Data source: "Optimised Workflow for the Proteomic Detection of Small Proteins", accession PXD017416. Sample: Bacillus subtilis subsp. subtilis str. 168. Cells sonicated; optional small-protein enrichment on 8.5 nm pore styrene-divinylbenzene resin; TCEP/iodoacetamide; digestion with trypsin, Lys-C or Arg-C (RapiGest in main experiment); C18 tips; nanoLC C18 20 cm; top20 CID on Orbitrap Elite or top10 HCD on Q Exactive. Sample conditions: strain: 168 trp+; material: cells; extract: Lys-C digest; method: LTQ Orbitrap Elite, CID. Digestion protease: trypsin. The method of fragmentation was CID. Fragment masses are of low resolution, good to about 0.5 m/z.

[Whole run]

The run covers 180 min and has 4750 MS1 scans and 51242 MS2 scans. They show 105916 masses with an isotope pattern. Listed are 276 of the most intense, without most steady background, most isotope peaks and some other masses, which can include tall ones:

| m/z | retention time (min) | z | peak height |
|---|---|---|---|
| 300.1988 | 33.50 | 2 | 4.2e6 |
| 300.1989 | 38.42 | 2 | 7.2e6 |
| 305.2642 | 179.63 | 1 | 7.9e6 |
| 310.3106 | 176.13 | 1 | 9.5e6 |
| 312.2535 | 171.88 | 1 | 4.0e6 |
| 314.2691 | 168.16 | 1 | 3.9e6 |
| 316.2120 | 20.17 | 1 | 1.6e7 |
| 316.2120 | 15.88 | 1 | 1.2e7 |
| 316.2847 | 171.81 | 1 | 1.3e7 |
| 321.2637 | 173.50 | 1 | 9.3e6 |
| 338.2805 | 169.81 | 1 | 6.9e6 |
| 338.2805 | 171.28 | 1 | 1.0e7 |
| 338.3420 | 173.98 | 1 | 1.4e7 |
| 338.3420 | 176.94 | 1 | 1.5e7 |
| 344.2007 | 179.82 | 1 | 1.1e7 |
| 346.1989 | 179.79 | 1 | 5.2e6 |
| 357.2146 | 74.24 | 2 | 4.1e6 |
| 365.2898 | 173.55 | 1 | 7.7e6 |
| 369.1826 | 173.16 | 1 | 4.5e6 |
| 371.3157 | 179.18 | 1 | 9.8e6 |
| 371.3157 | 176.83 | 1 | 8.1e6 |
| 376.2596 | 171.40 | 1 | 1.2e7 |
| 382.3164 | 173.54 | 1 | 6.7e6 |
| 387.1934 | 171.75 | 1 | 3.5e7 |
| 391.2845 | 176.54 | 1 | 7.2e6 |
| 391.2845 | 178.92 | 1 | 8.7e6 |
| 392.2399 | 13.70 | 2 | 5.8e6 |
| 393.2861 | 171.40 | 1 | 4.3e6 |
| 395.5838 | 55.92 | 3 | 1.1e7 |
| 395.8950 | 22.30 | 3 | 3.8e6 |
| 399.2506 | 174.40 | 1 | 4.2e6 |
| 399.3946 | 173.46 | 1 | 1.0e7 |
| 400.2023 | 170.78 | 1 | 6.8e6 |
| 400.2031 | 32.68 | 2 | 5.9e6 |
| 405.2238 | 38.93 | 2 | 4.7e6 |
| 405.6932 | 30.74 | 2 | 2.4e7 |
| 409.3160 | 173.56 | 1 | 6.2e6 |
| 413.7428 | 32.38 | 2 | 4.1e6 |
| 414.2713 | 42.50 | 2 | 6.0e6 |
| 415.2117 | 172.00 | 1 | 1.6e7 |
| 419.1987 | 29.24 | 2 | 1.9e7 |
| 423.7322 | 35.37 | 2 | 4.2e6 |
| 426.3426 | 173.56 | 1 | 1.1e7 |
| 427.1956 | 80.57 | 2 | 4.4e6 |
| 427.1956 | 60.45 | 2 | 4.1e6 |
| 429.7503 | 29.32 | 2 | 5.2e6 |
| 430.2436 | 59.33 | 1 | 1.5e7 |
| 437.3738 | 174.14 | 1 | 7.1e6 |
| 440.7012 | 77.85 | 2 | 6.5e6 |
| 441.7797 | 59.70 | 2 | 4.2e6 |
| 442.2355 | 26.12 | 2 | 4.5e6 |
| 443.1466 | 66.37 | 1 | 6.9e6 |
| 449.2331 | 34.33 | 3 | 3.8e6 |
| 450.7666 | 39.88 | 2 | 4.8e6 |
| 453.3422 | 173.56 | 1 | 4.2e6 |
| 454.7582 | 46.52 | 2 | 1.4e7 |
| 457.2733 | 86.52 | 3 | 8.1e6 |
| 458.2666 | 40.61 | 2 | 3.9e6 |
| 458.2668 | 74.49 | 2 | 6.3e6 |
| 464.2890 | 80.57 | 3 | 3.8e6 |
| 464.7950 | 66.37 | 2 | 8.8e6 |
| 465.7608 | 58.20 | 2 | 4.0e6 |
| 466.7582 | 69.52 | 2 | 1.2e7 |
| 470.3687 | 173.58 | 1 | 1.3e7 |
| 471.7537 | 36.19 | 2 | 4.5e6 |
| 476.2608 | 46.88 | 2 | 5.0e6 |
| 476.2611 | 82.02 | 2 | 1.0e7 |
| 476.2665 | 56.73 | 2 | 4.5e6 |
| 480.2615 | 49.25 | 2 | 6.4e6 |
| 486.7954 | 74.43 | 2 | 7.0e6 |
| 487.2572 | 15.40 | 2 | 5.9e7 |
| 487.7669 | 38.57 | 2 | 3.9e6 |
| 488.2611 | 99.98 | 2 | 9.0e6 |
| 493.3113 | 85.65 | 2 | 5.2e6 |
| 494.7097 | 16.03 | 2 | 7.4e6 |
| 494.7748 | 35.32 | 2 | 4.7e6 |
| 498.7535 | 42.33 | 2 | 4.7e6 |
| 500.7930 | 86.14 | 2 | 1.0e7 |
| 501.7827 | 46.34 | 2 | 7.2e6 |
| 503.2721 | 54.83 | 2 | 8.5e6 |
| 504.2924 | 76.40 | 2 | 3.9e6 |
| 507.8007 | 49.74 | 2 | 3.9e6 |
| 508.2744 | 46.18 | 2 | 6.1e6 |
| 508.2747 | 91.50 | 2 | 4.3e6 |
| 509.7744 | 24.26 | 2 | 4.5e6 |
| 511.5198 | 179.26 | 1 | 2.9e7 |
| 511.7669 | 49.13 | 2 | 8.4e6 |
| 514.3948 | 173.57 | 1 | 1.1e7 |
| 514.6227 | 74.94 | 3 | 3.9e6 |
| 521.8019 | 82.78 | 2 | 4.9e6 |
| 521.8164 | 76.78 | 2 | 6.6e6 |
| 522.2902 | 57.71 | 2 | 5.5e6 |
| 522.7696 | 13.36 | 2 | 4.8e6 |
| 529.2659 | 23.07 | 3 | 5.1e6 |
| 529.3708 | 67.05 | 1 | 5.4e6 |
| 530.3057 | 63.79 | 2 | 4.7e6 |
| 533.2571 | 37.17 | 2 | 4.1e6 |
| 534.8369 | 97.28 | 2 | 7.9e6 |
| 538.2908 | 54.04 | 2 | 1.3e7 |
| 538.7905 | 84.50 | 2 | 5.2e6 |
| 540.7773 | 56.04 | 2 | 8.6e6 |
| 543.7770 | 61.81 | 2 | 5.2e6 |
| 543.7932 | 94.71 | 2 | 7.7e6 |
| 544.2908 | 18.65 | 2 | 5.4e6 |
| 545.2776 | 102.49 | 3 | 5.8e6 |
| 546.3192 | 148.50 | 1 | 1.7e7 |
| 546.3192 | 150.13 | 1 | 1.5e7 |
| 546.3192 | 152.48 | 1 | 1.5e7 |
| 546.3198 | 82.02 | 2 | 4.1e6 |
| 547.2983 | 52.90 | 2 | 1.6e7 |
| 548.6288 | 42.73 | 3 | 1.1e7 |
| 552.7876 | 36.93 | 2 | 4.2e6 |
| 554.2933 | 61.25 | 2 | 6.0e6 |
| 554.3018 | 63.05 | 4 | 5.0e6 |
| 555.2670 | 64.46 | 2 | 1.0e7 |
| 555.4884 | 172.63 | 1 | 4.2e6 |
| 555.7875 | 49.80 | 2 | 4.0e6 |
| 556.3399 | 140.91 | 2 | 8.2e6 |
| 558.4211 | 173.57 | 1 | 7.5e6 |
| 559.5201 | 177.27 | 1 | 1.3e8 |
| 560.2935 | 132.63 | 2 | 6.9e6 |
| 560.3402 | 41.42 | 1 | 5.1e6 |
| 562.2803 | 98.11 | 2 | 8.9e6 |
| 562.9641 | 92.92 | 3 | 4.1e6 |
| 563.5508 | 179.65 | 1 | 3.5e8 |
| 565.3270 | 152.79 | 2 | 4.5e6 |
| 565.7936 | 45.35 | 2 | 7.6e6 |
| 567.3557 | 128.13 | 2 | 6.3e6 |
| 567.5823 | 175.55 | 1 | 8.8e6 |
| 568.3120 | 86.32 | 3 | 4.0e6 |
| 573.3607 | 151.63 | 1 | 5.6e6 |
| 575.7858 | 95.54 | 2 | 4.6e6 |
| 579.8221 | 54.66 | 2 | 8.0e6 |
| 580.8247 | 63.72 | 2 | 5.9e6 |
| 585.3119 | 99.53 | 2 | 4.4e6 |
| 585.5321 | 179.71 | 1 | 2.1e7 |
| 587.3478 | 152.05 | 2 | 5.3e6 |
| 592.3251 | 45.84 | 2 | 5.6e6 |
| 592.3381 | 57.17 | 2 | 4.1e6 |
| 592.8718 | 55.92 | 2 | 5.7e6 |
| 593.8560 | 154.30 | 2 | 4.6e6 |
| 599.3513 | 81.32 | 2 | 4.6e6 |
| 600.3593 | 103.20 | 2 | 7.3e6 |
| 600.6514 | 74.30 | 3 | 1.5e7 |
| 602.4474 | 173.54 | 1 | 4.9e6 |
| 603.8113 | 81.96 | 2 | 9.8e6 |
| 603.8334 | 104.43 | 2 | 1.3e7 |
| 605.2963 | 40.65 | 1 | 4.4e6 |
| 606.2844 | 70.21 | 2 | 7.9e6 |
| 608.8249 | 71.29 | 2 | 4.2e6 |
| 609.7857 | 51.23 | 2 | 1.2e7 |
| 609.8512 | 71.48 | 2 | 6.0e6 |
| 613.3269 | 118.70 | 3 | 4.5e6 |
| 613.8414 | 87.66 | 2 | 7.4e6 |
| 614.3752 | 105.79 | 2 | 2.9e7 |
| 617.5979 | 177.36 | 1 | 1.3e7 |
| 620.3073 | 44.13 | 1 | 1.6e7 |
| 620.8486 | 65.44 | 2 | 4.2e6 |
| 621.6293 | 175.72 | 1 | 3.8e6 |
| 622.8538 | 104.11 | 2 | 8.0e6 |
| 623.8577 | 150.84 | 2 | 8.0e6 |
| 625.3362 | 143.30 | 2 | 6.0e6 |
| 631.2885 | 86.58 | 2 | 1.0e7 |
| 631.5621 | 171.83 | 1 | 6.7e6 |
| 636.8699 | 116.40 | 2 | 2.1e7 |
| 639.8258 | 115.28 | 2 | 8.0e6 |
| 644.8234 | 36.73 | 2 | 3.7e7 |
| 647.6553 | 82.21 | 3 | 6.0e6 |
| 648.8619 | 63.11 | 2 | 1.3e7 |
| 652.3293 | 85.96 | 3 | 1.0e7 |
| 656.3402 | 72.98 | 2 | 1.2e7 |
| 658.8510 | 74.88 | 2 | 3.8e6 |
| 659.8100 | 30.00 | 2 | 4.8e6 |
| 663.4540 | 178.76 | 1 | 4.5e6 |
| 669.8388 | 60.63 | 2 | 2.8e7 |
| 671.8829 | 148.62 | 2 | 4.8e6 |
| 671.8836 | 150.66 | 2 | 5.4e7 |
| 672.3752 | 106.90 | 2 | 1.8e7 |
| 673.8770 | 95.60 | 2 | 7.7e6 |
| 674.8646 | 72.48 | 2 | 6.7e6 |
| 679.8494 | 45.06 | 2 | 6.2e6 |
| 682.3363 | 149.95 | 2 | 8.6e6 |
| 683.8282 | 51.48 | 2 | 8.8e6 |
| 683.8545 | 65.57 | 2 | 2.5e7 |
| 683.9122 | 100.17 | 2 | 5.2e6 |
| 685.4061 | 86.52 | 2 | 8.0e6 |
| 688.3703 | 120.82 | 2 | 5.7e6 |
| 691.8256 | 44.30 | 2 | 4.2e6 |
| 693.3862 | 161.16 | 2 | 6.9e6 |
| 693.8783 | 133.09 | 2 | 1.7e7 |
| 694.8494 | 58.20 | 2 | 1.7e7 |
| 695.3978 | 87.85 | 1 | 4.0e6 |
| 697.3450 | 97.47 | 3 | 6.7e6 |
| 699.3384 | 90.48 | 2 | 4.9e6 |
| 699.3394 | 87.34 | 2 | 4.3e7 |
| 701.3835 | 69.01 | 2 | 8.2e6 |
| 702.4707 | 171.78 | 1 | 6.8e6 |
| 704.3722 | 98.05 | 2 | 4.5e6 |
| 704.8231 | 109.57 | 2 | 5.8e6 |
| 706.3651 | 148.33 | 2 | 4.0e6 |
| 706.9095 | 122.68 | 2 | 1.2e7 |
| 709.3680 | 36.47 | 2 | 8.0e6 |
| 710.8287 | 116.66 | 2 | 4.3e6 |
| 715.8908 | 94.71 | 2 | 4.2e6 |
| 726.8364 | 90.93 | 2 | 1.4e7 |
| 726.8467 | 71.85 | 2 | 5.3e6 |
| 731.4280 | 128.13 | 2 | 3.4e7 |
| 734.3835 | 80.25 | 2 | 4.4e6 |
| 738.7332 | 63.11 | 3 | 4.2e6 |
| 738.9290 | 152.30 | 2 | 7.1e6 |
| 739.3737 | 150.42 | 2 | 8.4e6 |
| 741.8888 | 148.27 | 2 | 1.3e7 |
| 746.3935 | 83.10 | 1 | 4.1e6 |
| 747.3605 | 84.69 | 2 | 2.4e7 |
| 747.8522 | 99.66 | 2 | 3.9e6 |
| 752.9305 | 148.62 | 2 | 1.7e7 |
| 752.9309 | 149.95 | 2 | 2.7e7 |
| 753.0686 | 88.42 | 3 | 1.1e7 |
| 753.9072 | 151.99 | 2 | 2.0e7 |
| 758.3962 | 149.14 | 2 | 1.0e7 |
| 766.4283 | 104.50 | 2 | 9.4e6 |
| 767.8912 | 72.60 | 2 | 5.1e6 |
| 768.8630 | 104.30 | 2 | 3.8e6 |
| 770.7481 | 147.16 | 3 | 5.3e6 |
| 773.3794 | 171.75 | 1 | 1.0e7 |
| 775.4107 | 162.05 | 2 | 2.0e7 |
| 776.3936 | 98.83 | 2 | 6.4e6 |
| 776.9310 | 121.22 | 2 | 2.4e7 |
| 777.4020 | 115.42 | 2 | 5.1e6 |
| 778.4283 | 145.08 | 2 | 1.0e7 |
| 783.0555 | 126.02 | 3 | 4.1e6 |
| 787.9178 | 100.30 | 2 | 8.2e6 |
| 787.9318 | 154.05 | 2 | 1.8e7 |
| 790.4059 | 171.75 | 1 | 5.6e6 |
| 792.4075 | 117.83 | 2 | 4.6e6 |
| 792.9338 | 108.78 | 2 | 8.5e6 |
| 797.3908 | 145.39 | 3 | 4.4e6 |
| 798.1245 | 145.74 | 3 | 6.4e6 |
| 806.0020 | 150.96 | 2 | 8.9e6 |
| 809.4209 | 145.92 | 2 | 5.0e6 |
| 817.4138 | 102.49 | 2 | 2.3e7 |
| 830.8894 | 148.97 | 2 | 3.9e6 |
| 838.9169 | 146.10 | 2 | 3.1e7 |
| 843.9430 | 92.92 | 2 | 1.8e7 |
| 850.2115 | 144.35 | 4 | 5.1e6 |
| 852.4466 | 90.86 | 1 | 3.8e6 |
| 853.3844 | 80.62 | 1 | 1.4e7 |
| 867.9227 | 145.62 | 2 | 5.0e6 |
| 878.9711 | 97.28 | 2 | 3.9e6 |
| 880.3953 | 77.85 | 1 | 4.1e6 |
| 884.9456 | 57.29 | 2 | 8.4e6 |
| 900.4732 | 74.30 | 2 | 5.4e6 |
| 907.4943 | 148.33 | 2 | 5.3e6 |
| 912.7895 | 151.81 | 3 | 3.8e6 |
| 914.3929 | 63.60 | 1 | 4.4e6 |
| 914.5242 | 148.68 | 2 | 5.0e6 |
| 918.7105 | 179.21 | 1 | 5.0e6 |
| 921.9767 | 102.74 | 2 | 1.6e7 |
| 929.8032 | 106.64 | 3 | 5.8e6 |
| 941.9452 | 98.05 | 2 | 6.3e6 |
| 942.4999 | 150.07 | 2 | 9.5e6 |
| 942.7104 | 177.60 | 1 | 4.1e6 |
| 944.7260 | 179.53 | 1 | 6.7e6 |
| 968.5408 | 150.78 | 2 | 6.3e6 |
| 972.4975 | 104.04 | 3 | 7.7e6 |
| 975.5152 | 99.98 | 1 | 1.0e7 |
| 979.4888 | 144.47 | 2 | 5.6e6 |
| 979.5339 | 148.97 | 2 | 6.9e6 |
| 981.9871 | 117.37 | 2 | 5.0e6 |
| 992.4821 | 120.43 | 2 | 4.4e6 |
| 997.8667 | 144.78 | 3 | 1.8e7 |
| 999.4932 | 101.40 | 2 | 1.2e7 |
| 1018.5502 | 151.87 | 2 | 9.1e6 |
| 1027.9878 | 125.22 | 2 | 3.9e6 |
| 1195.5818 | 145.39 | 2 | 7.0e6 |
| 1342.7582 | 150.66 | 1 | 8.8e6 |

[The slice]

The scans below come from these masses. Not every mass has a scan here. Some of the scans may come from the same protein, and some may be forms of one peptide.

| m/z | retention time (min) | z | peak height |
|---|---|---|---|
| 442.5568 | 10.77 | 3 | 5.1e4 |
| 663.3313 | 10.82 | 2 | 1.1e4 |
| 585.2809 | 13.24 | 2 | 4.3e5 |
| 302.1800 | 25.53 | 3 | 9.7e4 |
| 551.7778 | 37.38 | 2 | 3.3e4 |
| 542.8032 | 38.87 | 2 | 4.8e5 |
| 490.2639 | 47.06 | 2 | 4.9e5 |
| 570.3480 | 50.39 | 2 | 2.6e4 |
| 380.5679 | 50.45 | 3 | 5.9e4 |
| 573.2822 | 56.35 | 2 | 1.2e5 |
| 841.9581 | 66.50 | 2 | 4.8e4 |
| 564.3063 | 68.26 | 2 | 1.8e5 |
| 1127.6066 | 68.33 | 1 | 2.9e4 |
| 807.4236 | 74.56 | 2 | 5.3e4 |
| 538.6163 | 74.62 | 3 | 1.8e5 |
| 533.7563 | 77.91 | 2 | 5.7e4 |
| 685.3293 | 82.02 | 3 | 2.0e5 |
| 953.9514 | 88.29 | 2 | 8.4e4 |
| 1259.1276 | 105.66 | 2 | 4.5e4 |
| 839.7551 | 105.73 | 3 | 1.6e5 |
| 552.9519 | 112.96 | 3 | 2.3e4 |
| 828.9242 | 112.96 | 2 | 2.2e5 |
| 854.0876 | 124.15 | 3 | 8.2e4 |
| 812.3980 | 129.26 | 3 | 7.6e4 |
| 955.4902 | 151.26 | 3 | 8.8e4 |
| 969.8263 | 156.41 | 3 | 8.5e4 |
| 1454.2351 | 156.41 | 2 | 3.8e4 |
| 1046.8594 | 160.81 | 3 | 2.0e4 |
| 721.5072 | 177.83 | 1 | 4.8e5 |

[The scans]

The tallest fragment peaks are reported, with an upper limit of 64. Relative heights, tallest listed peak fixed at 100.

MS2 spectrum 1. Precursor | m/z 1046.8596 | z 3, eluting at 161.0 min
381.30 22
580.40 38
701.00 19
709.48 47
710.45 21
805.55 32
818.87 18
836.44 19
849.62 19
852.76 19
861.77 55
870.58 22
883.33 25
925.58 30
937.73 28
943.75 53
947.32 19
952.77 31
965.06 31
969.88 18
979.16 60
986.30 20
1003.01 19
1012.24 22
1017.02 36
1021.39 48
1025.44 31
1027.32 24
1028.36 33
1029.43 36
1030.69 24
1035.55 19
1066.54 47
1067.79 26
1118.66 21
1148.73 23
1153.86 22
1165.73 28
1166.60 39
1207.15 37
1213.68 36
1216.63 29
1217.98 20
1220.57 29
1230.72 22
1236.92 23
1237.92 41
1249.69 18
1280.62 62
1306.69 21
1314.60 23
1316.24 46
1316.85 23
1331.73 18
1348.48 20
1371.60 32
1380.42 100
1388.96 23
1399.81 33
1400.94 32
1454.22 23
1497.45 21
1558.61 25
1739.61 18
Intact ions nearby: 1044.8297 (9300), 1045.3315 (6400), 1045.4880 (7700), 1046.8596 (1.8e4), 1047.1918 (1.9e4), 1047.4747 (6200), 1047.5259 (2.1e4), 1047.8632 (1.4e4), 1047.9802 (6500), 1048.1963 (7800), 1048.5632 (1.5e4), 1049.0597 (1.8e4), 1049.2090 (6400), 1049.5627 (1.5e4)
Ranking:
1. TFDPHVWFSIPLWIYAVDEIEAQFSK [very likely, 90%]
Protein: Manganese-binding lipoprotein MntA (mntA, O34385)
Fragment assignments:
381.30: y3
580.40: y5
709.48: y6
710.45: y6 M+1
861.77: b14-18^2+
870.58: b14^2+
883.33: b7
1028.36: b17-18^2+
1030.69: b8
1066.54: y9
1148.73: y10-17
1165.73: y10
1230.72: b10
1236.92: y11
1280.62: b21^2+
1306.69: b22-18^2+
1399.81: y12
1400.94: y12 M+1

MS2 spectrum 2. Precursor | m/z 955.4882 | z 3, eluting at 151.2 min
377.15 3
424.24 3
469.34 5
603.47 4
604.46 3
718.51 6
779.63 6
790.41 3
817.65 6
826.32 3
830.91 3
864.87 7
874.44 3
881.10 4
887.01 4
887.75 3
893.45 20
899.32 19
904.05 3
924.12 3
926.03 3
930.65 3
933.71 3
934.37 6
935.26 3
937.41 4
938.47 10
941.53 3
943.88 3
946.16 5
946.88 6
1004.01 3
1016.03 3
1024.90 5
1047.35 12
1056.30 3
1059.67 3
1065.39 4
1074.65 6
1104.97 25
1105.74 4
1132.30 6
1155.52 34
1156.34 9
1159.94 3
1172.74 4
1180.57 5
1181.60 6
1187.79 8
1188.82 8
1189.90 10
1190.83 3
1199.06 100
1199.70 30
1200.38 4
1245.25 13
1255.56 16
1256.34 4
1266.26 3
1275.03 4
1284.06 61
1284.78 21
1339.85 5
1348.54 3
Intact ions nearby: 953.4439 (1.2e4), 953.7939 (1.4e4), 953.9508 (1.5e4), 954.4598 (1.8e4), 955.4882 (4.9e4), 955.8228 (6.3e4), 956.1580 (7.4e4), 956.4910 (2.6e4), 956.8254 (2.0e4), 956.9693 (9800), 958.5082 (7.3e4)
Ranking:
1. GLQGLSTDSDYGLRDVQELVDLLTEK [near certain, 99%]
Protein: Manganese-binding lipoprotein MntA (mntA, O34385)
Fragment assignments:
469.34: b5
603.47: y5
718.51: y6
779.63: y13^2+
817.65: y7
930.65: y8
946.16: y16^2+
1047.35: y18^2+
1059.67: y9
1104.97: y19^2+
1155.52: y20^2+
1187.79: y10
1189.90: y21-18^2+
1199.06: y21^2+
1255.56: y22^2+
1284.06: y23^2+

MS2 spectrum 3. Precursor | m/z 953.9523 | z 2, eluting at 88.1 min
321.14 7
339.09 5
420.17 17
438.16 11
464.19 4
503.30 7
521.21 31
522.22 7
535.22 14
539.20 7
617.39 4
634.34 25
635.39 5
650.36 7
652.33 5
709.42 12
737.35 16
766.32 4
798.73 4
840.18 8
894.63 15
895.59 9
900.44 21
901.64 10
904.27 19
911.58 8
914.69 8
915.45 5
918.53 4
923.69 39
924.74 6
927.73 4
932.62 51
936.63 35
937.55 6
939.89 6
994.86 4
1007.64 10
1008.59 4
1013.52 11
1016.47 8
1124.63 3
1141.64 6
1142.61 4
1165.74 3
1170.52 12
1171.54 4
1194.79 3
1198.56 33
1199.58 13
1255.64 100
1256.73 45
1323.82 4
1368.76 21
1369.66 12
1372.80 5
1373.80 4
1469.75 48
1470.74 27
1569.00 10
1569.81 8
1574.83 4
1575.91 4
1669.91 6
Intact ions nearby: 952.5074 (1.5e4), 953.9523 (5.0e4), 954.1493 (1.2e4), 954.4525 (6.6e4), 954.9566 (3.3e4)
Ranking:
1. [Carbamyl]-GHTVTIGGQLYSDAMGEK [very likely, 85%]
Protein: Manganese-binding lipoprotein MntA (mntA, O34385)
Fragment assignments:
321.14: b3-18
339.09: b3
420.17: b4-18
438.16: b4
464.19: y4
521.21: b5-18
522.22: b5-18 M+1
535.22: y5
539.20: b5
634.34: b6-18
650.36: y6
652.33: b6
709.42: b7
737.35: y7
766.32: b8
894.63: b9
895.59: b9 M+1
900.44: y8
904.27: y17^2+
1007.64: b10
1008.59: b10 M+1
1013.52: y9
1124.63: y10-17
1141.64: y10
1170.52: b11
1171.54: b11 M+1
1198.56: y11
1199.58: y11 M+1
1255.64: y12
1256.73: y12 M+1
1368.76: y13
1369.66: y13 M+1
1372.80: b13
1373.80: b13 M+1
1469.75: y14
1470.74: y14 M+1
1569.00: y15
1569.81: y15 M+1
1574.83: b15
1575.91: b15 M+1
1669.91: y16

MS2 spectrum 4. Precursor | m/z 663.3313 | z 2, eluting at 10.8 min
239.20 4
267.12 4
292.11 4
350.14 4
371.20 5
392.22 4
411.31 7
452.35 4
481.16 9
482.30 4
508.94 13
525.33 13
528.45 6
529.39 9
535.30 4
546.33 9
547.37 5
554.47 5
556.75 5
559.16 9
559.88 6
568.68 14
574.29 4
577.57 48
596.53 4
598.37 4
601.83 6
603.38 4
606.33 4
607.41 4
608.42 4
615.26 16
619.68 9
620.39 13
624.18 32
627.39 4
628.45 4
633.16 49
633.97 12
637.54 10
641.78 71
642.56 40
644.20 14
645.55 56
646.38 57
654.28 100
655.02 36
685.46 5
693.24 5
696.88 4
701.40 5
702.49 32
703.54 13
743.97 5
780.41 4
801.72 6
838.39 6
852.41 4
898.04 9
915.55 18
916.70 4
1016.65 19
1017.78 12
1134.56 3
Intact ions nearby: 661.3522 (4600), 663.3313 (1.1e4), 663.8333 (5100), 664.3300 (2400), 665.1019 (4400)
Ranking:
1. [Carbamyl]-EHTNVSSPQKR [likely, 80%]
Protein: Small ribosomal subunit protein uS12 (rpsL, P21472), if the peptide is right
Fragment assignments:
292.11: b2-18
411.31: b3
508.94: y9^2+
525.33: b4
528.45: y4
577.57: y10^2+
598.37: y5-17
606.33: b5-18
615.26: y5
624.18: b5
654.28: precursor-18^2+
685.46: y6-17
693.24: b6-18
702.49: y6
703.54: y6 M+1
780.41: b7-18
915.55: y8
916.70: y8 M+1
1016.65: y9
1017.78: y9 M+1
1134.56: b10-17

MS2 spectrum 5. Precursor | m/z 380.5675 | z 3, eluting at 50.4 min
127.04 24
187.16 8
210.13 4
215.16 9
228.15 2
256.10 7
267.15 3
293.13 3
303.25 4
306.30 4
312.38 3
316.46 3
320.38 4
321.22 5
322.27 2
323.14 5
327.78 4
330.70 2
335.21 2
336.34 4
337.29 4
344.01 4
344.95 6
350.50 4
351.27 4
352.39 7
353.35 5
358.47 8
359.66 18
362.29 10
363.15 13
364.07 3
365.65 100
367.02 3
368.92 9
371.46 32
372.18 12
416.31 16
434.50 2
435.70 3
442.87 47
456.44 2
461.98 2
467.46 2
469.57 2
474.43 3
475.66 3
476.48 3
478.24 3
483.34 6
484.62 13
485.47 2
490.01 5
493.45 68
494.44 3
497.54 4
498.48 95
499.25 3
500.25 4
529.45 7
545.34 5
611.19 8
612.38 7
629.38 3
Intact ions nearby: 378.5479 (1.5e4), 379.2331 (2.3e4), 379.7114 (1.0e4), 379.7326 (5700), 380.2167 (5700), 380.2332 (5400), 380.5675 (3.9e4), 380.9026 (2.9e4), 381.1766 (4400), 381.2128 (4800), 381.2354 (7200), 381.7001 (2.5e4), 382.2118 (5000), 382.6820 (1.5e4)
Ranking:
1. [Carbamidomethyl]-PTINQLIRK [very likely, 85%]
Protein: Small ribosomal subunit protein uS12 (rpsL, P21472)
Fragment assignments:
127.04: a1
256.10: b2
303.25: y2
363.15: b6^2+
416.31: y3
442.87: y7^2+
483.34: b4
493.45: y8^2+
529.45: y4
611.19: b5

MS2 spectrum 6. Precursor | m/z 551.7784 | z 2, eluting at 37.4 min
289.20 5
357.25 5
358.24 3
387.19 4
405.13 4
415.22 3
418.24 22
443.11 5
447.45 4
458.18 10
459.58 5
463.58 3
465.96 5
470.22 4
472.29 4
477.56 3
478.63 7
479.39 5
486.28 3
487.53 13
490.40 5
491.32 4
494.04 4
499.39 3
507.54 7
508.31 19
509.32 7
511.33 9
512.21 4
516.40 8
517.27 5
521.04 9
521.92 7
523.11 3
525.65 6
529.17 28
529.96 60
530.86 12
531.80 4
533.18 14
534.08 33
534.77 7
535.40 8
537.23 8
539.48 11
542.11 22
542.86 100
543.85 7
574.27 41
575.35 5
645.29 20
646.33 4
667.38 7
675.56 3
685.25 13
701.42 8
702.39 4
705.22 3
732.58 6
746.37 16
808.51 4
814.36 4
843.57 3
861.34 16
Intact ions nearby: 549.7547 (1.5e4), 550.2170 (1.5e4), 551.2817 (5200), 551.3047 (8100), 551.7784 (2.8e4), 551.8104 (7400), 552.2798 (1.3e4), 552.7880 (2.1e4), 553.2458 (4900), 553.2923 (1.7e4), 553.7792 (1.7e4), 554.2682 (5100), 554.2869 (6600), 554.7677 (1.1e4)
Ranking:
1. GALDTAGVENR [near certain, 99%]
Protein: Small ribosomal subunit protein uS12 (rpsL, P21472)
Fragment assignments:
289.20: y2
357.25: b4
418.24: y3
458.18: b5
517.27: y4
529.17: b6
542.86: precursor-18^2+
574.27: y5
575.35: y5 M+1
645.29: y6
646.33: y6 M+1
667.38: b8-18
685.25: b8
746.37: y7
814.36: b9
861.34: y8

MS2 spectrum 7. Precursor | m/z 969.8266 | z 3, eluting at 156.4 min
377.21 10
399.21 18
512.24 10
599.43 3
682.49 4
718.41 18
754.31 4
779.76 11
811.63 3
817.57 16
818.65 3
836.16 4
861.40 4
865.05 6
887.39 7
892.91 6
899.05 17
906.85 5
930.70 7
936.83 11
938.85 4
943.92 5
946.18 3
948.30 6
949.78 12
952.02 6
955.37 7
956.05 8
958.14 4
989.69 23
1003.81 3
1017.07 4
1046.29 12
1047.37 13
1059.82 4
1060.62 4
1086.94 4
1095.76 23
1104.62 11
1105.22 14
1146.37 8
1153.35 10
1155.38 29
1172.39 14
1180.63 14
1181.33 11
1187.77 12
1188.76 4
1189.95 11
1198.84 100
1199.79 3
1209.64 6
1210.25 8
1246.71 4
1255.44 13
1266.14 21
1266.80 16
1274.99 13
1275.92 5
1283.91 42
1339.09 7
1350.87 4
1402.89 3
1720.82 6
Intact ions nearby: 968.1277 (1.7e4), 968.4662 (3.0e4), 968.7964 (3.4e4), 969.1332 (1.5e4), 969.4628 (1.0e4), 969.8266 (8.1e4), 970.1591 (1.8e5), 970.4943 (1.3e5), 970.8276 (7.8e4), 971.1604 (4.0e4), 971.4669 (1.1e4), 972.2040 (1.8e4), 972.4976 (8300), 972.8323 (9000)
Compared with scan 2, this peptide measures about 43.02 Da heavier. Shared peaks include scan 2's y13^2+, y16^2+, y18^2+, y19^2+, y20^2+, y21^2+, y22^2+ and y23^2+. Moved by the same mass: that scan's b5 to 512.24.
Ranking:
1. [Carbamyl]-GLQGLSTDSDYGLRDVQELVDLLTEK [very likely, 85%]
Protein: Manganese-binding lipoprotein MntA (mntA, O34385)
Fragment assignments:
377.21: y3
399.21: b4
512.24: b5
599.43: b6
682.49: b7-18
718.41: y6
779.76: y13^2+
811.63: b15^2+
817.57: y7
818.65: y7 M+1
836.16: y14^2+
899.05: y24^3+
930.70: y8
936.83: y25^3+
946.18: y16^2+
989.69: b18^2+
1003.81: y17^2+
1046.29: b19^2+
1047.37: y18^2+
1059.82: y9
1095.76: b20^2+ or y19-18^2+
1104.62: y19^2+
1153.35: b21^2+
1155.38: y20^2+
1180.63: b11
1187.77: y10
1188.76: y10 M+1
1198.84: y21^2+
1255.44: y22^2+
1266.14: b23^2+
1283.91: y23^2+
1720.82: b16

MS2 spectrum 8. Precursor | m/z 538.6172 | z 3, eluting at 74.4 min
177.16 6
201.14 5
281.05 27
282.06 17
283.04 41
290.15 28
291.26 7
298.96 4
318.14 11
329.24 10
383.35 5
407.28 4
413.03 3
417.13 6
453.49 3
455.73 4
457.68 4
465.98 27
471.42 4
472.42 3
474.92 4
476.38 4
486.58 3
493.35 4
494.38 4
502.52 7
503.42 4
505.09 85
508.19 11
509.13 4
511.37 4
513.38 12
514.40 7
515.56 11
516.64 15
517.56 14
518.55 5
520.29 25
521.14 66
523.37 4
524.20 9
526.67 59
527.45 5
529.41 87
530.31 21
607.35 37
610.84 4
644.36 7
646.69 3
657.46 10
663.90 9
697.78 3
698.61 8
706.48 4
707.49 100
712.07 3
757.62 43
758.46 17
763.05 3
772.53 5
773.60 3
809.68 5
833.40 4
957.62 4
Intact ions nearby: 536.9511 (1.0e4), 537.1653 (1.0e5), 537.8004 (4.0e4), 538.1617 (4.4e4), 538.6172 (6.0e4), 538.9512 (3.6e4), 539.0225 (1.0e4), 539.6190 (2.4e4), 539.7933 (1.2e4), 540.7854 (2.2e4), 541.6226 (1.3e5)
Ranking:
1. VTSLMGPGVDPHLYK [near certain, 99%]
Protein: Manganese-binding lipoprotein MntA (mntA, O34385)
Fragment assignments:
201.14: b2
281.05: y4^2+
329.24: y5^2+
513.38: y9^2+
607.35: y11^2+
657.46: y5
663.90: y12^2+
707.49: y13^2+
757.62: y14^2+
772.53: y6
957.62: b10

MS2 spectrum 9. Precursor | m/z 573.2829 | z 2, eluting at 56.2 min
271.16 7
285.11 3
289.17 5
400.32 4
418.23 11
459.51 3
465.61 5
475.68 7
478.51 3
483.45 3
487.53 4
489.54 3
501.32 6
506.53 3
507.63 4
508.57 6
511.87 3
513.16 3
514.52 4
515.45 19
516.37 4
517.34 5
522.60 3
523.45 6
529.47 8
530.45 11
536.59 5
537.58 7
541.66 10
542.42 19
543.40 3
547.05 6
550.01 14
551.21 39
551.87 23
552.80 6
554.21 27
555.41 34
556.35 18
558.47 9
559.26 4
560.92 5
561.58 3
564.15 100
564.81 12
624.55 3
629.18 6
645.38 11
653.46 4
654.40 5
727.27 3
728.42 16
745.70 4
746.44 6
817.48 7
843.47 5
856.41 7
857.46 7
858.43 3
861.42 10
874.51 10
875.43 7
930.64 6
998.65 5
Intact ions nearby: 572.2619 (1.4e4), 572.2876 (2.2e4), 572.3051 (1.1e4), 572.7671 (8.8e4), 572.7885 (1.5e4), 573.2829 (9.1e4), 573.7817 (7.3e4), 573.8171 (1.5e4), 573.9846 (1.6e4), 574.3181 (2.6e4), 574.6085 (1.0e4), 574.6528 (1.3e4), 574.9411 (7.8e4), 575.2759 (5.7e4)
Against scan 6, this peptide measures about 43.01 Da heavier. Recurring here: that scan's y2, y3, y4, y6, y7 and y8. Shifted by that mass: scan 6's b5 to 501.32, b8 to 728.42, b9 to 857.46.
Ranking:
1. [Carbamyl]-GALDTAGVENR [very likely, 90%]
Protein: Small ribosomal subunit protein uS12 (rpsL, P21472)
Fragment assignments:
271.16: y2-18
285.11: b3
289.17: y2
418.23: y3
501.32: b5
517.34: y4
554.21: b6-18
564.15: precursor-18^2+
645.38: y6
728.42: b8
746.44: y7
843.47: y8-18
857.46: b9
858.43: b9 M+1
861.42: y8

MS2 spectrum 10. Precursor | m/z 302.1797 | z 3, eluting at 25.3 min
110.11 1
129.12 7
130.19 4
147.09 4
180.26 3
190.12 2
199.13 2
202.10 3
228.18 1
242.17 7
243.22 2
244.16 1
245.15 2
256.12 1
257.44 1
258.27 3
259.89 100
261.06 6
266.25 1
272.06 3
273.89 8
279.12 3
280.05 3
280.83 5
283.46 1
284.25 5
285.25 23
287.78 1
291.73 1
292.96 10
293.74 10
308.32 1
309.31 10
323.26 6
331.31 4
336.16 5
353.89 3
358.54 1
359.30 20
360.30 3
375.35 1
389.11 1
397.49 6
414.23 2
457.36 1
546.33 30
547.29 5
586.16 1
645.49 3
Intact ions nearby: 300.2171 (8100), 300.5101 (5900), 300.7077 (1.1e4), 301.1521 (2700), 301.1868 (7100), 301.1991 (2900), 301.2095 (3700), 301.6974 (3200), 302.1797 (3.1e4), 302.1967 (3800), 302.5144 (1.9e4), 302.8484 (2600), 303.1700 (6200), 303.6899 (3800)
Ranking:
1. MQVTKGIK [likely, 65%]
Protein: Uncharacterized protein (B4122_0224, A0AAP1EGH7), if the peptide is right
Fragment assignments:
129.12: y1-18
147.09: y1
259.89: b2 or y2
273.89: y5^2+
359.30: b3
360.30: b3 M+1
546.33: y5
547.29: y5 M+1

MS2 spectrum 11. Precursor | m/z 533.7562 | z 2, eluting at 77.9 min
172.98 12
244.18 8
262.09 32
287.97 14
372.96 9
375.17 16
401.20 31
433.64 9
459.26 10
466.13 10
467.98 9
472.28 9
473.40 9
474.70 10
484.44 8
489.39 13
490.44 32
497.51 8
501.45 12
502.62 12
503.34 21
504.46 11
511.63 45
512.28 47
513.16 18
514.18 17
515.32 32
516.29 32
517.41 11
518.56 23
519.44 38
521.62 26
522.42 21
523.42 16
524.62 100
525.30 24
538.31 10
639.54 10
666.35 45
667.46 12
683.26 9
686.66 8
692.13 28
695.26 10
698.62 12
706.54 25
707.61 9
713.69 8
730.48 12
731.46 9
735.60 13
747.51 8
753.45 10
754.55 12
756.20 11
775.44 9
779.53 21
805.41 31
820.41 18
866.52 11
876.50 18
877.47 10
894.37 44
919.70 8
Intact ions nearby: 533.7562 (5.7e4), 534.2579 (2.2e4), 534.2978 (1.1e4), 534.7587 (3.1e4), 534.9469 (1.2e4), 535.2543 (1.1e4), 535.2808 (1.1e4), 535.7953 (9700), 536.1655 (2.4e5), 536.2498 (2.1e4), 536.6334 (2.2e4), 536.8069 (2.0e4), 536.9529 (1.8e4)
Ranking:
1. [Carbamyl]-EDLQYLDK [very likely, 90%]
Protein: Manganese-binding lipoprotein MntA (mntA, O34385)
Fragment assignments:
172.98: b1
244.18: y2-18
262.09: y2
287.97: b2
375.17: y3
401.20: b3
524.62: precursor-18^2+
538.31: y4
666.35: y5
667.46: y5 M+1
692.13: b5
779.53: y6
805.41: b6
876.50: y7-18
877.47: y7-18 M+1
894.37: y7

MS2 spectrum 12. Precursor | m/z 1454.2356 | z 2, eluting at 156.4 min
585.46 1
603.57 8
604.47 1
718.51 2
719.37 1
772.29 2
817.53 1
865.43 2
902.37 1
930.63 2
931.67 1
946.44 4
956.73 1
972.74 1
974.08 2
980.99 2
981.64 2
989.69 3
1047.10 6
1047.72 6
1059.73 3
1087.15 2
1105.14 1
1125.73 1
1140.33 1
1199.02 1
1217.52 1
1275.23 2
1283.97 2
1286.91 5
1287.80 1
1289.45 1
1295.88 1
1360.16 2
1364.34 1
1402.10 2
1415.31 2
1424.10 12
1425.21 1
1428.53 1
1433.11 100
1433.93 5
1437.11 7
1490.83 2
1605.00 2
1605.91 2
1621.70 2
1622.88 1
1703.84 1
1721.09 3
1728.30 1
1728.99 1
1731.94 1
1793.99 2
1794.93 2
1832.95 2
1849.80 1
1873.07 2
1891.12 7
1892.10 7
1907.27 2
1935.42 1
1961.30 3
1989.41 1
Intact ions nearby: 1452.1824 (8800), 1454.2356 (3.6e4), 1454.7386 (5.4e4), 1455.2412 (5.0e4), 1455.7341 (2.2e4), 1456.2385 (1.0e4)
The same neutral mass as scan 7, in a different charge state and at about the same time. Recurring here: that scan's b16, y6, y9, y16^2+, y18^2+ and y23^2+.
Ranking:
1. [Carbamyl]-GLQGLSTDSDYGLRDVQELVDLLTEK [very likely, 85%]
Protein: Manganese-binding lipoprotein MntA (mntA, O34385)
Fragment assignments:
603.57: y5
604.47: y5 M+1
718.51: y6
719.37: y6 M+1
946.44: y16^2+
1047.10: y18^2+
1059.73: y9
1283.97: y23^2+
1286.91: y11
1287.80: y11 M+1
1605.00: b15-17
1605.91: b15-17 M+1
1721.09: b16
1891.12: y16
1892.10: y16 M+1

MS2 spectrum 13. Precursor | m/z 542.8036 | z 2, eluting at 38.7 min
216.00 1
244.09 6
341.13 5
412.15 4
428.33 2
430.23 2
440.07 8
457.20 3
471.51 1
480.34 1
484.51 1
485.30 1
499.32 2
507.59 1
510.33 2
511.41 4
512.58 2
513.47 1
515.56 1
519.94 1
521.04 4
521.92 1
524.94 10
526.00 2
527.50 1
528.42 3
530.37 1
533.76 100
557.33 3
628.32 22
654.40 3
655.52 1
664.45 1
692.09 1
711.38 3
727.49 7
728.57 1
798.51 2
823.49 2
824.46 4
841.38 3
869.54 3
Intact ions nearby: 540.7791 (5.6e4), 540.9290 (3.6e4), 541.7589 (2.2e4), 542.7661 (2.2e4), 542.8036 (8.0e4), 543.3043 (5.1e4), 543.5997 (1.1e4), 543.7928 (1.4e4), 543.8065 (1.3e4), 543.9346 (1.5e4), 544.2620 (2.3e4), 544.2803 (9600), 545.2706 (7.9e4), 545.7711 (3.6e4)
Ranking:
1. QSAAVAEAIPK [near certain, 99%]
Protein: Manganese-binding lipoprotein MntA (mntA, O34385)
Fragment assignments:
244.09: y2
341.13: b4-17
457.20: b5
510.33: b6-18
511.41: b6-17
528.42: b6
533.76: precursor-18^2+
557.33: y5
628.32: y6
711.38: b8-17
727.49: y7
728.57: y7 M+1
798.51: y8
823.49: b9-18
824.46: b9-17
841.38: b9
869.54: y9

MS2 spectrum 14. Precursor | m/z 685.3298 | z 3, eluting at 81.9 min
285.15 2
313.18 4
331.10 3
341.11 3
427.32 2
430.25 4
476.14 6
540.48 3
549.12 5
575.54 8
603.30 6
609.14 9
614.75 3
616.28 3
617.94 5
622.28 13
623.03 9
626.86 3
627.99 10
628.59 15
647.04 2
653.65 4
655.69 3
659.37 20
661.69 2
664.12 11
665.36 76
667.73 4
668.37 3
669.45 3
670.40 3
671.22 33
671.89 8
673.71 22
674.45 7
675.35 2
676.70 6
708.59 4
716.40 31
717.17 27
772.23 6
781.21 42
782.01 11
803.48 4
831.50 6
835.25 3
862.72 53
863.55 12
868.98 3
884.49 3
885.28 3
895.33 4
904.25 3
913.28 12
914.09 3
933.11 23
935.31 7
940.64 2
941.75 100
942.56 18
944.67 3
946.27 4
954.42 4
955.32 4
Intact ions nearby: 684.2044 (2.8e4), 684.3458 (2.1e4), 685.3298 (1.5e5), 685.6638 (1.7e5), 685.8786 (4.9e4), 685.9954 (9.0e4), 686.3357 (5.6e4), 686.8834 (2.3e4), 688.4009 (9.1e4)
Ranking:
1. [Carbamyl]-EGTYEGMFRHNINTITK [very likely, 85%]
Protein: Manganese-binding lipoprotein MntA (mntA, O34385)
Fragment assignments:
331.10: b3
476.14: b4-18
609.14: y15^3+
622.28: y10^2+ or y16-18^3+
627.99: y16^3+
716.40: y12^2+
781.21: y13^2+
803.48: y7
862.72: y14^2+
913.28: y15^2+
940.64: y8
941.75: y16^2+

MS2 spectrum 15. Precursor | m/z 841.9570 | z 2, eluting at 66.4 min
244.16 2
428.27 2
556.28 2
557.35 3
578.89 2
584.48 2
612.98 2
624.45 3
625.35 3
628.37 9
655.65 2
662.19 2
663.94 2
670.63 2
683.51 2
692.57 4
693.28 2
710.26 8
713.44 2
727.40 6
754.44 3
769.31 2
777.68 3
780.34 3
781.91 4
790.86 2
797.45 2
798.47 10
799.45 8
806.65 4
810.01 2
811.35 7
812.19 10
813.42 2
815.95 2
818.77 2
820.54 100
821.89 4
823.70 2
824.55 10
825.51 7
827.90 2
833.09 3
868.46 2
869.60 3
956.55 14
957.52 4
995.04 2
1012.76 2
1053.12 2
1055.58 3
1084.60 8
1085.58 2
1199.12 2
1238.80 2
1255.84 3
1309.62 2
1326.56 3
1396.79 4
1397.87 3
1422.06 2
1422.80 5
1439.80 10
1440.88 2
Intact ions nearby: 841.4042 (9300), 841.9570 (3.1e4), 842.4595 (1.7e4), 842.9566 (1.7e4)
Ranking:
1. IGEQK[Carbamyl]QSAAVAEAIPK [toss-up, 50%]
2. [Carbamyl]-IGEQKQSAAVAEAIPK [toss-up, 40%]
Protein: Manganese-binding lipoprotein MntA (mntA, O34385)
Fragment assignments, assuming the first:
244.16: y2
557.35: y5
628.37: y6
692.57: y13^2+
797.45: b7-17
798.47: y8
833.09: precursor-18^2+
868.46: b8-17
869.60: y9
956.55: y10
957.52: y10 M+1
1055.58: b10
1084.60: y11
1085.58: y11 M+1
1309.62: b13-17
1326.56: b13
1422.80: b14-17
1439.80: b14
1440.88: b14 M+1

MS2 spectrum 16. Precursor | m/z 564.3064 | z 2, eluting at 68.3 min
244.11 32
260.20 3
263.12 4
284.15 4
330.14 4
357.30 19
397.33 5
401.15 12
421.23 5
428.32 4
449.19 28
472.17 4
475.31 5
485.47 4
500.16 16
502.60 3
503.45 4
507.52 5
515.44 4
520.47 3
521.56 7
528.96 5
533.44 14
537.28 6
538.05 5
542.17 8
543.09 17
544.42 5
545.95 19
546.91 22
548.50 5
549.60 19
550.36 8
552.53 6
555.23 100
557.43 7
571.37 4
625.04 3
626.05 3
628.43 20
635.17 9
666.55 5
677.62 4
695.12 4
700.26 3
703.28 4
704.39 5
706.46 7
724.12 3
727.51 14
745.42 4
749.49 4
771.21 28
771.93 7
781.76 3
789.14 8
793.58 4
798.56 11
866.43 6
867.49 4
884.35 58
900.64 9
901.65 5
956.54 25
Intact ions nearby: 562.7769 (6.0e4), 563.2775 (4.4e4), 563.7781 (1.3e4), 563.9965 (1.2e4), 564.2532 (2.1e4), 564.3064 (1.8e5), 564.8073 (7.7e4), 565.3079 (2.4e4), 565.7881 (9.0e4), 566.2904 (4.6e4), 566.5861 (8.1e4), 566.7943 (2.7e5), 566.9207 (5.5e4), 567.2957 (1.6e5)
Compared with scan 13, this peptide measures about 43.01 Da heavier. The peaks in common include that scan's y2, y5, y6, y7 and y8. Shifted by that mass: scan 13's b5 to 500.16, b6 to 571.37, b9 to 884.35.
Ranking:
1. [Carbamyl]-QSAAVAEAIPK [very likely, 90%]
Protein: Manganese-binding lipoprotein MntA (mntA, O34385)
Fragment assignments:
244.11: y2
330.14: b3
357.30: y3
401.15: b4
428.32: y4
500.16: b5
555.23: precursor-18^2+
557.43: y5
571.37: b6
628.43: y6
700.26: b7
727.51: y7
771.21: b8
798.56: y8
866.43: b9-18
884.35: b9
956.54: y10

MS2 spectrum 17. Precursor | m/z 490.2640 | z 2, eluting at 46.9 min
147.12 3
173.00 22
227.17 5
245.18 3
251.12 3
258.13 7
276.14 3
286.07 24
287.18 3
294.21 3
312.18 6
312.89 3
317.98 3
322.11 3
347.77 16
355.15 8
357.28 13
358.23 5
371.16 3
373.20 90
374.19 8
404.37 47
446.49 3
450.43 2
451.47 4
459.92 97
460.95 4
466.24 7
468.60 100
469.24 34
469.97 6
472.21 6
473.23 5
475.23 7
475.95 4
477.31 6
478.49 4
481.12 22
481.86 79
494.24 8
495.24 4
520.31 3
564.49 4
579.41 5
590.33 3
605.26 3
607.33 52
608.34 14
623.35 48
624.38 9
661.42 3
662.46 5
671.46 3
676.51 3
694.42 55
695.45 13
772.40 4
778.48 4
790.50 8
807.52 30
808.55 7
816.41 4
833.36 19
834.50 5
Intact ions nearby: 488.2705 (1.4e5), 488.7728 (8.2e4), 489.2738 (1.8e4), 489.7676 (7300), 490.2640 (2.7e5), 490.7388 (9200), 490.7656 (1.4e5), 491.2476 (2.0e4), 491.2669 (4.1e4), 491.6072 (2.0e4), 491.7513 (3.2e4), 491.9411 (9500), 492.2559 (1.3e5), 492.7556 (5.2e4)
Ranking:
1. [Carbamyl]-EIAHIPEK [very likely, 90%]
Protein: Manganese-binding lipoprotein MntA (mntA, O34385)
Fragment assignments:
147.12: y1
173.00: b1
276.14: y2
286.07: b2
312.18: y5^2+
347.77: y6^2+
355.15: y3-18
357.28: b3
373.20: y3
374.19: y3 M+1
404.37: y7^2+
466.24: a4
469.24: y4-17
481.12: precursor-18^2+
494.24: b4
605.26: y5-18
607.33: b5
608.34: b5 M+1
623.35: y5
624.38: y5 M+1
694.42: y6
695.45: y6 M+1
790.50: y7-17
807.52: y7
808.55: y7 M+1
833.36: b7
834.50: b7 M+1

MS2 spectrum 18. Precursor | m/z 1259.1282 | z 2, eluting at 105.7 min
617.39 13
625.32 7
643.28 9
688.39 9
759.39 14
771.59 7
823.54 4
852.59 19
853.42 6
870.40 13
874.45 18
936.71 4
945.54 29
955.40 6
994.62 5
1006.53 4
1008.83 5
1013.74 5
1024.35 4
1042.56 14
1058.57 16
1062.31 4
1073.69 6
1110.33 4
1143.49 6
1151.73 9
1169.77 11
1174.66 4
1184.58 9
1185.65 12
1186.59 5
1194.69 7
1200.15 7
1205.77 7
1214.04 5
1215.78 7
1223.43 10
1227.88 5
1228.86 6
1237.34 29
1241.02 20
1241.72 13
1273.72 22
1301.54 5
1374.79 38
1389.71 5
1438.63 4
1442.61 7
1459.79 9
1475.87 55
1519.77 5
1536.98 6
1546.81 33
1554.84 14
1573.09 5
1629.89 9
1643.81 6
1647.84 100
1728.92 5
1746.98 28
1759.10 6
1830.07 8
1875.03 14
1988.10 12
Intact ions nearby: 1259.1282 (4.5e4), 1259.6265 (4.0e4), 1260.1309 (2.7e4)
Ranking:
1. SADQQLQVTATTSQIADAAENIGGK [near certain, 99%]
Protein: Manganese-binding lipoprotein MntA (mntA, O34385)
Fragment assignments:
617.39: y6
625.32: b6-18
643.28: b6
688.39: y7
759.39: y8
771.59: b7
852.59: b8-18
870.40: b8
874.45: y9
945.54: y10
994.62: y20^2+
1042.56: b10
1058.57: y11
1143.49: b11
1215.78: y24^2+
1273.72: y13
1374.79: y14
1459.79: b14
1475.87: y15
1546.81: y16
1554.84: b15-18
1629.89: y17-18
1643.81: b16
1647.84: y17
1728.92: y18-18
1746.98: y18
1759.10: b17
1830.07: b18
1875.03: y19
1988.10: y20

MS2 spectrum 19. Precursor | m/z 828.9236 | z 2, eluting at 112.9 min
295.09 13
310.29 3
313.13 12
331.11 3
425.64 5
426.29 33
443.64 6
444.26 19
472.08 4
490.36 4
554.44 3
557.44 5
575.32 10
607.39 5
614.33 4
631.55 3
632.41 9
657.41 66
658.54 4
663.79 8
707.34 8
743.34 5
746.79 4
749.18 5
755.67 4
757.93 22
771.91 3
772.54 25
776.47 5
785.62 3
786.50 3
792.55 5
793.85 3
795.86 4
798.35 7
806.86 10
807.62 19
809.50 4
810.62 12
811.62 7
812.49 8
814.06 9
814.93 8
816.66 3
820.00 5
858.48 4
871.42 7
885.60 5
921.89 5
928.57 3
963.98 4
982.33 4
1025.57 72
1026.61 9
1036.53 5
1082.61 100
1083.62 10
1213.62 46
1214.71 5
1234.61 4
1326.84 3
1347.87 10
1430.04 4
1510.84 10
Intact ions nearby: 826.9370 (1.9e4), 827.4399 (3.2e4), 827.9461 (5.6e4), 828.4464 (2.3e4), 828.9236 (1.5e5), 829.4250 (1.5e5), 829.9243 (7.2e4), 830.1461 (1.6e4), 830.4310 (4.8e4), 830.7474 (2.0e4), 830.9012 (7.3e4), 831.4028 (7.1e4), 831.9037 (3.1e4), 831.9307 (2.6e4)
Relative to scan 8, the neutral mass is about 43.00 Da heavier. The peaks in common include that scan's y5, y6, y11^2+ and y14^2+.
Ranking:
1. [Carbamyl]-VTSLMGPGVDPHLYK [very likely, 85%]
Protein: Manganese-binding lipoprotein MntA (mntA, O34385)
Fragment assignments:
310.29: y2
313.13: b3-18
331.11: b3
426.29: b4-18
444.26: b4
557.44: b5-18
575.32: b5
607.39: y11^2+
614.33: b6-18
632.41: b6
657.41: y5
658.54: y5 M+1
757.93: y14^2+
772.54: y6
820.00: precursor-18^2+
871.42: y7
885.60: b9
928.57: y8
1025.57: y9
1026.61: y9 M+1
1082.61: y10
1083.62: y10 M+1
1213.62: y11
1214.71: y11 M+1
1234.61: b12
1326.84: y12
1347.87: b13
1510.84: b14

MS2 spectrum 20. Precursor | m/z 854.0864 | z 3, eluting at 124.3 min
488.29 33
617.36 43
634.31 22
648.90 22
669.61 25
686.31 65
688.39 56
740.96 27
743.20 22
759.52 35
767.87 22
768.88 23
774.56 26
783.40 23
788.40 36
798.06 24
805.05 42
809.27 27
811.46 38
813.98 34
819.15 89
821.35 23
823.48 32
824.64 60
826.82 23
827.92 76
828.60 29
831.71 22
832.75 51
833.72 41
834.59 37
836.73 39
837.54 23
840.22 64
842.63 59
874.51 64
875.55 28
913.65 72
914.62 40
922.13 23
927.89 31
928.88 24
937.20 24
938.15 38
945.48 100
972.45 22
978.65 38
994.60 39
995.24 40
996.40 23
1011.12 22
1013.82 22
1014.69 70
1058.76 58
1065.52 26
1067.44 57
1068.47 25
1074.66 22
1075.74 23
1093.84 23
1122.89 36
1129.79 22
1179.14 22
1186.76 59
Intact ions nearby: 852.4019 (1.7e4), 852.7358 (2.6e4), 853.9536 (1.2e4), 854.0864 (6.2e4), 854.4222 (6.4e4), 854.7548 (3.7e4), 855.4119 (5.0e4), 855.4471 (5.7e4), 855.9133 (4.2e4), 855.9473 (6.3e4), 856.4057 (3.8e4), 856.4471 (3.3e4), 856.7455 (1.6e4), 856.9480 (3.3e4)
Ranking:
1. [Carbamyl]-SADQQLQVTATTSQIADAAENIGGK [toss-up, 45%]
Protein: Manganese-binding lipoprotein MntA (mntA, O34385), if the peptide is right
Fragment assignments:
488.29: y5
617.36: y6
686.31: b6
688.39: y7
743.20: b14-18^2+
759.52: y8
824.64: y17^2+
874.51: y9
875.55: y9 M+1
913.65: b8
914.62: b8 M+1
937.20: b18^2+
938.15: y19^2+
945.48: y10
972.45: b19^2+
994.60: y20^2+
1014.69: b9
1058.76: y11 or y21^2+
1122.89: y22^2+
1179.14: b23^2+
1186.76: y12 or b11

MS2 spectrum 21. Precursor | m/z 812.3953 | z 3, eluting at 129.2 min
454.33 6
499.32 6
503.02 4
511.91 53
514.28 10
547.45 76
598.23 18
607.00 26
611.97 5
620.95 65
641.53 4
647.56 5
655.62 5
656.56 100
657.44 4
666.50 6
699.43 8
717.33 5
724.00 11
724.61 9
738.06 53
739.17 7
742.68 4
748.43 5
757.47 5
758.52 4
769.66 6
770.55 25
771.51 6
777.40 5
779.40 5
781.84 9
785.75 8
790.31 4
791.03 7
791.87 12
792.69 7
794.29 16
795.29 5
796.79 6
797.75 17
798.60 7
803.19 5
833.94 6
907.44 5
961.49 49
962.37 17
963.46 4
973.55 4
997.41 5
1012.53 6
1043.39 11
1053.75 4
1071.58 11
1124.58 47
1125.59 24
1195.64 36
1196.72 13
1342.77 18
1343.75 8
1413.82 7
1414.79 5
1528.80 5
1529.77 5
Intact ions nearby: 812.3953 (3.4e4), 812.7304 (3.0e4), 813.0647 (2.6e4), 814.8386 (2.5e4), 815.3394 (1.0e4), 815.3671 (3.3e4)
Ranking:
1. [Carbamyl]-SRVLVTAHDAFAYFGNEYGFK [likely, 75%]
Protein: Manganese-binding lipoprotein MntA (mntA, O34385), if the peptide is right
Fragment assignments:
454.33: b8^2+
499.32: b4
511.91: b9^2+
514.28: y4
547.45: b10^2+
598.23: y10^2+
611.97: b11-18^2+
620.95: b11^2+
656.56: b12^2+
699.43: b6
738.06: b13^2+
757.47: y6
770.55: b7
771.51: b7 M+1
907.44: b8
961.49: y8
962.37: y8 M+1
1043.39: b18^2+
1071.58: b19^2+
1124.58: y9
1125.59: y9 M+1
1195.64: y10
1196.72: y10 M+1
1342.77: y11
1343.75: y11 M+1
1413.82: y12
1414.79: y12 M+1
1528.80: y13
1529.77: y13 M+1

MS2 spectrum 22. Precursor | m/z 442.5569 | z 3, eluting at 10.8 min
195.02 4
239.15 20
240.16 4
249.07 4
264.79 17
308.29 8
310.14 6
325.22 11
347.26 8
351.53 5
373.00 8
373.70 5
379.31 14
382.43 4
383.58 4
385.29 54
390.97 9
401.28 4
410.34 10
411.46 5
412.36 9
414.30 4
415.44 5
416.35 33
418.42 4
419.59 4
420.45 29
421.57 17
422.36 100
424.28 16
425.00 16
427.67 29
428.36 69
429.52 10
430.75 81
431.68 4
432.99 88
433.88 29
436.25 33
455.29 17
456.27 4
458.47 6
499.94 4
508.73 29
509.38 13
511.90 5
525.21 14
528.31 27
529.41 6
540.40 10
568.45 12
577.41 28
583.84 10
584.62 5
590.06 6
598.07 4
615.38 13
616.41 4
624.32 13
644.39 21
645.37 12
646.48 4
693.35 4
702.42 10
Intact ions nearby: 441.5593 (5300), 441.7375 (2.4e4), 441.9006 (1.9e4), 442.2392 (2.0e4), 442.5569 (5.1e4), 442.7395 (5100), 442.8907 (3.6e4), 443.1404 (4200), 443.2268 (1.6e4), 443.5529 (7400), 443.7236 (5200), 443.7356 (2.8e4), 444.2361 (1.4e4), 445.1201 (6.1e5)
Ranking:
1. [Carbamyl]-EHTNVSSPQKR [likely, 80%]
Protein: Small ribosomal subunit protein uS12 (rpsL, P21472), if the peptide is right
Fragment assignments:
264.79: y4^2+
308.29: y5^2+
310.14: b2
385.29: y10^3+
401.28: y7^2+
414.30: y3-17
458.47: y8^2+
508.73: y9^2+
525.21: b4
528.31: y4
529.41: y4 M+1
577.41: y10^2+
615.38: y5
616.41: y5 M+1
624.32: b5
702.42: y6

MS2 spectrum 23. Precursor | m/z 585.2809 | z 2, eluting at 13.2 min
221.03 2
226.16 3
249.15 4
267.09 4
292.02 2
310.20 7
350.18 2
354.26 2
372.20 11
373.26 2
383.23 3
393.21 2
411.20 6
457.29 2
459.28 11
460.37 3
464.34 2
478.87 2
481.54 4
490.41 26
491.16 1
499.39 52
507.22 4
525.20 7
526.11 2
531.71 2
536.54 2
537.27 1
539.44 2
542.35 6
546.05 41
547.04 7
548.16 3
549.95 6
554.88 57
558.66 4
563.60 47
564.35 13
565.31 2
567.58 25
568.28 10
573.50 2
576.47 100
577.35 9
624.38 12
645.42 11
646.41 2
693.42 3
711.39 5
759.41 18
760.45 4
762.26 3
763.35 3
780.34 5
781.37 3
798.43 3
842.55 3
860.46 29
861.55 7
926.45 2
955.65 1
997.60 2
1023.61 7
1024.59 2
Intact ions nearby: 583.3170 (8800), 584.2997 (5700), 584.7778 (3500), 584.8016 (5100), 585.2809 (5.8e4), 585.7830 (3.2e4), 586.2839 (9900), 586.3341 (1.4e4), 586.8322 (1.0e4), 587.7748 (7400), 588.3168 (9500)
Ranking:
1. [Carbamyl]-EHTNVSSPQK [very likely, 85%]
Protein: Small ribosomal subunit protein uS12 (rpsL, P21472)
Fragment assignments:
310.20: b2
372.20: y3
373.26: y3 M+1
383.23: a3
411.20: b3
459.28: y4
460.37: y4 M+1
490.41: y9-18^2+
499.39: y9^2+
507.22: b4-18
525.20: b4
526.11: b4 M+1
576.47: precursor-18^2+
624.38: b5
645.42: y6
646.41: y6 M+1
693.42: b6-18
711.39: b6
759.41: y7
760.45: y7 M+1
780.34: b7-18
798.43: b7
842.55: y8-18
860.46: y8
861.55: y8 M+1
1023.61: b9
1024.59: b9 M+1

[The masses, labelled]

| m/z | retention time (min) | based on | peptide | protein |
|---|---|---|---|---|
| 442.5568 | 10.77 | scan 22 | [Carbamyl]-EHTNVSSPQKR (uncertain) | rpsL, if the peptide is right |
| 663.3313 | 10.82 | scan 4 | [Carbamyl]-EHTNVSSPQKR (uncertain) | rpsL, if the peptide is right |
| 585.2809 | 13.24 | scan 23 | [Carbamyl]-EHTNVSSPQK | rpsL |
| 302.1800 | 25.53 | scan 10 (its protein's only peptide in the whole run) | MQVTKGIK (uncertain) | Uncharacterized protein (A0AAP1EGH7), if the peptide is right (rests on one peptide) |
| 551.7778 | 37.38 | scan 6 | GALDTAGVENR | rpsL |
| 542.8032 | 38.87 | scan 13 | QSAAVAEAIPK | mntA |
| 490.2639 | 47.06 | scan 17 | [Carbamyl]-EIAHIPEK | mntA |
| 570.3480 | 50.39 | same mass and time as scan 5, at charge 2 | [Carbamidomethyl]-PTINQLIRK | rpsL |
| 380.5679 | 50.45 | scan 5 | [Carbamidomethyl]-PTINQLIRK | rpsL |
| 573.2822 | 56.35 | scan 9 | [Carbamyl]-GALDTAGVENR | rpsL |
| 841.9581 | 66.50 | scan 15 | IGEQK[Carbamyl]QSAAVAEAIPK (site uncertain) | mntA |
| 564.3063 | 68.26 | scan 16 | [Carbamyl]-QSAAVAEAIPK | mntA |
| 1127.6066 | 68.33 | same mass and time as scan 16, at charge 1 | [Carbamyl]-QSAAVAEAIPK | mntA |
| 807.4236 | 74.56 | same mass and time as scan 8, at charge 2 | VTSLMGPGVDPHLYK | mntA |
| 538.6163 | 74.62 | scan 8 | VTSLMGPGVDPHLYK | mntA |
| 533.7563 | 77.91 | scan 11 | [Carbamyl]-EDLQYLDK | mntA |
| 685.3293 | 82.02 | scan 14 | [Carbamyl]-EGTYEGMFRHNINTITK | mntA |
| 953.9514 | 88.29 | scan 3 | [Carbamyl]-GHTVTIGGQLYSDAMGEK | mntA |
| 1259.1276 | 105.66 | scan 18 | SADQQLQVTATTSQIADAAENIGGK | mntA |
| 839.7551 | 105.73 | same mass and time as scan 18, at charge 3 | SADQQLQVTATTSQIADAAENIGGK | mntA |
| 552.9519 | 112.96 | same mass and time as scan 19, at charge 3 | [Carbamyl]-VTSLMGPGVDPHLYK | mntA |
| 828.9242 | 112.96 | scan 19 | [Carbamyl]-VTSLMGPGVDPHLYK | mntA |
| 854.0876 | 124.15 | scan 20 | [Carbamyl]-SADQQLQVTATTSQIADAAENIGGK (only a guess) | mntA, if the peptide is right |
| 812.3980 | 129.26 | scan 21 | [Carbamyl]-SRVLVTAHDAFAYFGNEYGFK (uncertain) | mntA, if the peptide is right |
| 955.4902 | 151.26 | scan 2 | GLQGLSTDSDYGLRDVQELVDLLTEK | mntA |
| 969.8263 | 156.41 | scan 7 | [Carbamyl]-GLQGLSTDSDYGLRDVQELVDLLTEK | mntA |
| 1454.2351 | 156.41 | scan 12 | [Carbamyl]-GLQGLSTDSDYGLRDVQELVDLLTEK | mntA |
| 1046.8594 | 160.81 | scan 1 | TFDPHVWFSIPLWIYAVDEIEAQFSK | mntA |
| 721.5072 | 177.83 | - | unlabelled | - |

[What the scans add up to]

- Scans 1, 2, 3, 7, 8, 11, 12, 13, 14, 15, 16, 17, 18 and 19: 10 peptides of Manganese-binding lipoprotein MntA (mntA, O34385). These scans cover residues 27-51, 55-69, 102-117, 128-153, 171-178, 183-190, 214-239, 266-283 and 287-303 of its 306 residues. Scans 20 and 21 may belong here too.
- Scans 5, 6, 9 and 23: 3 peptides of Small ribosomal subunit protein uS12 (rpsL, P21472). These scans cover residues 2-10, 34-43 and 113-123 of its 138 residues. Scans 4 and 22 may belong here too.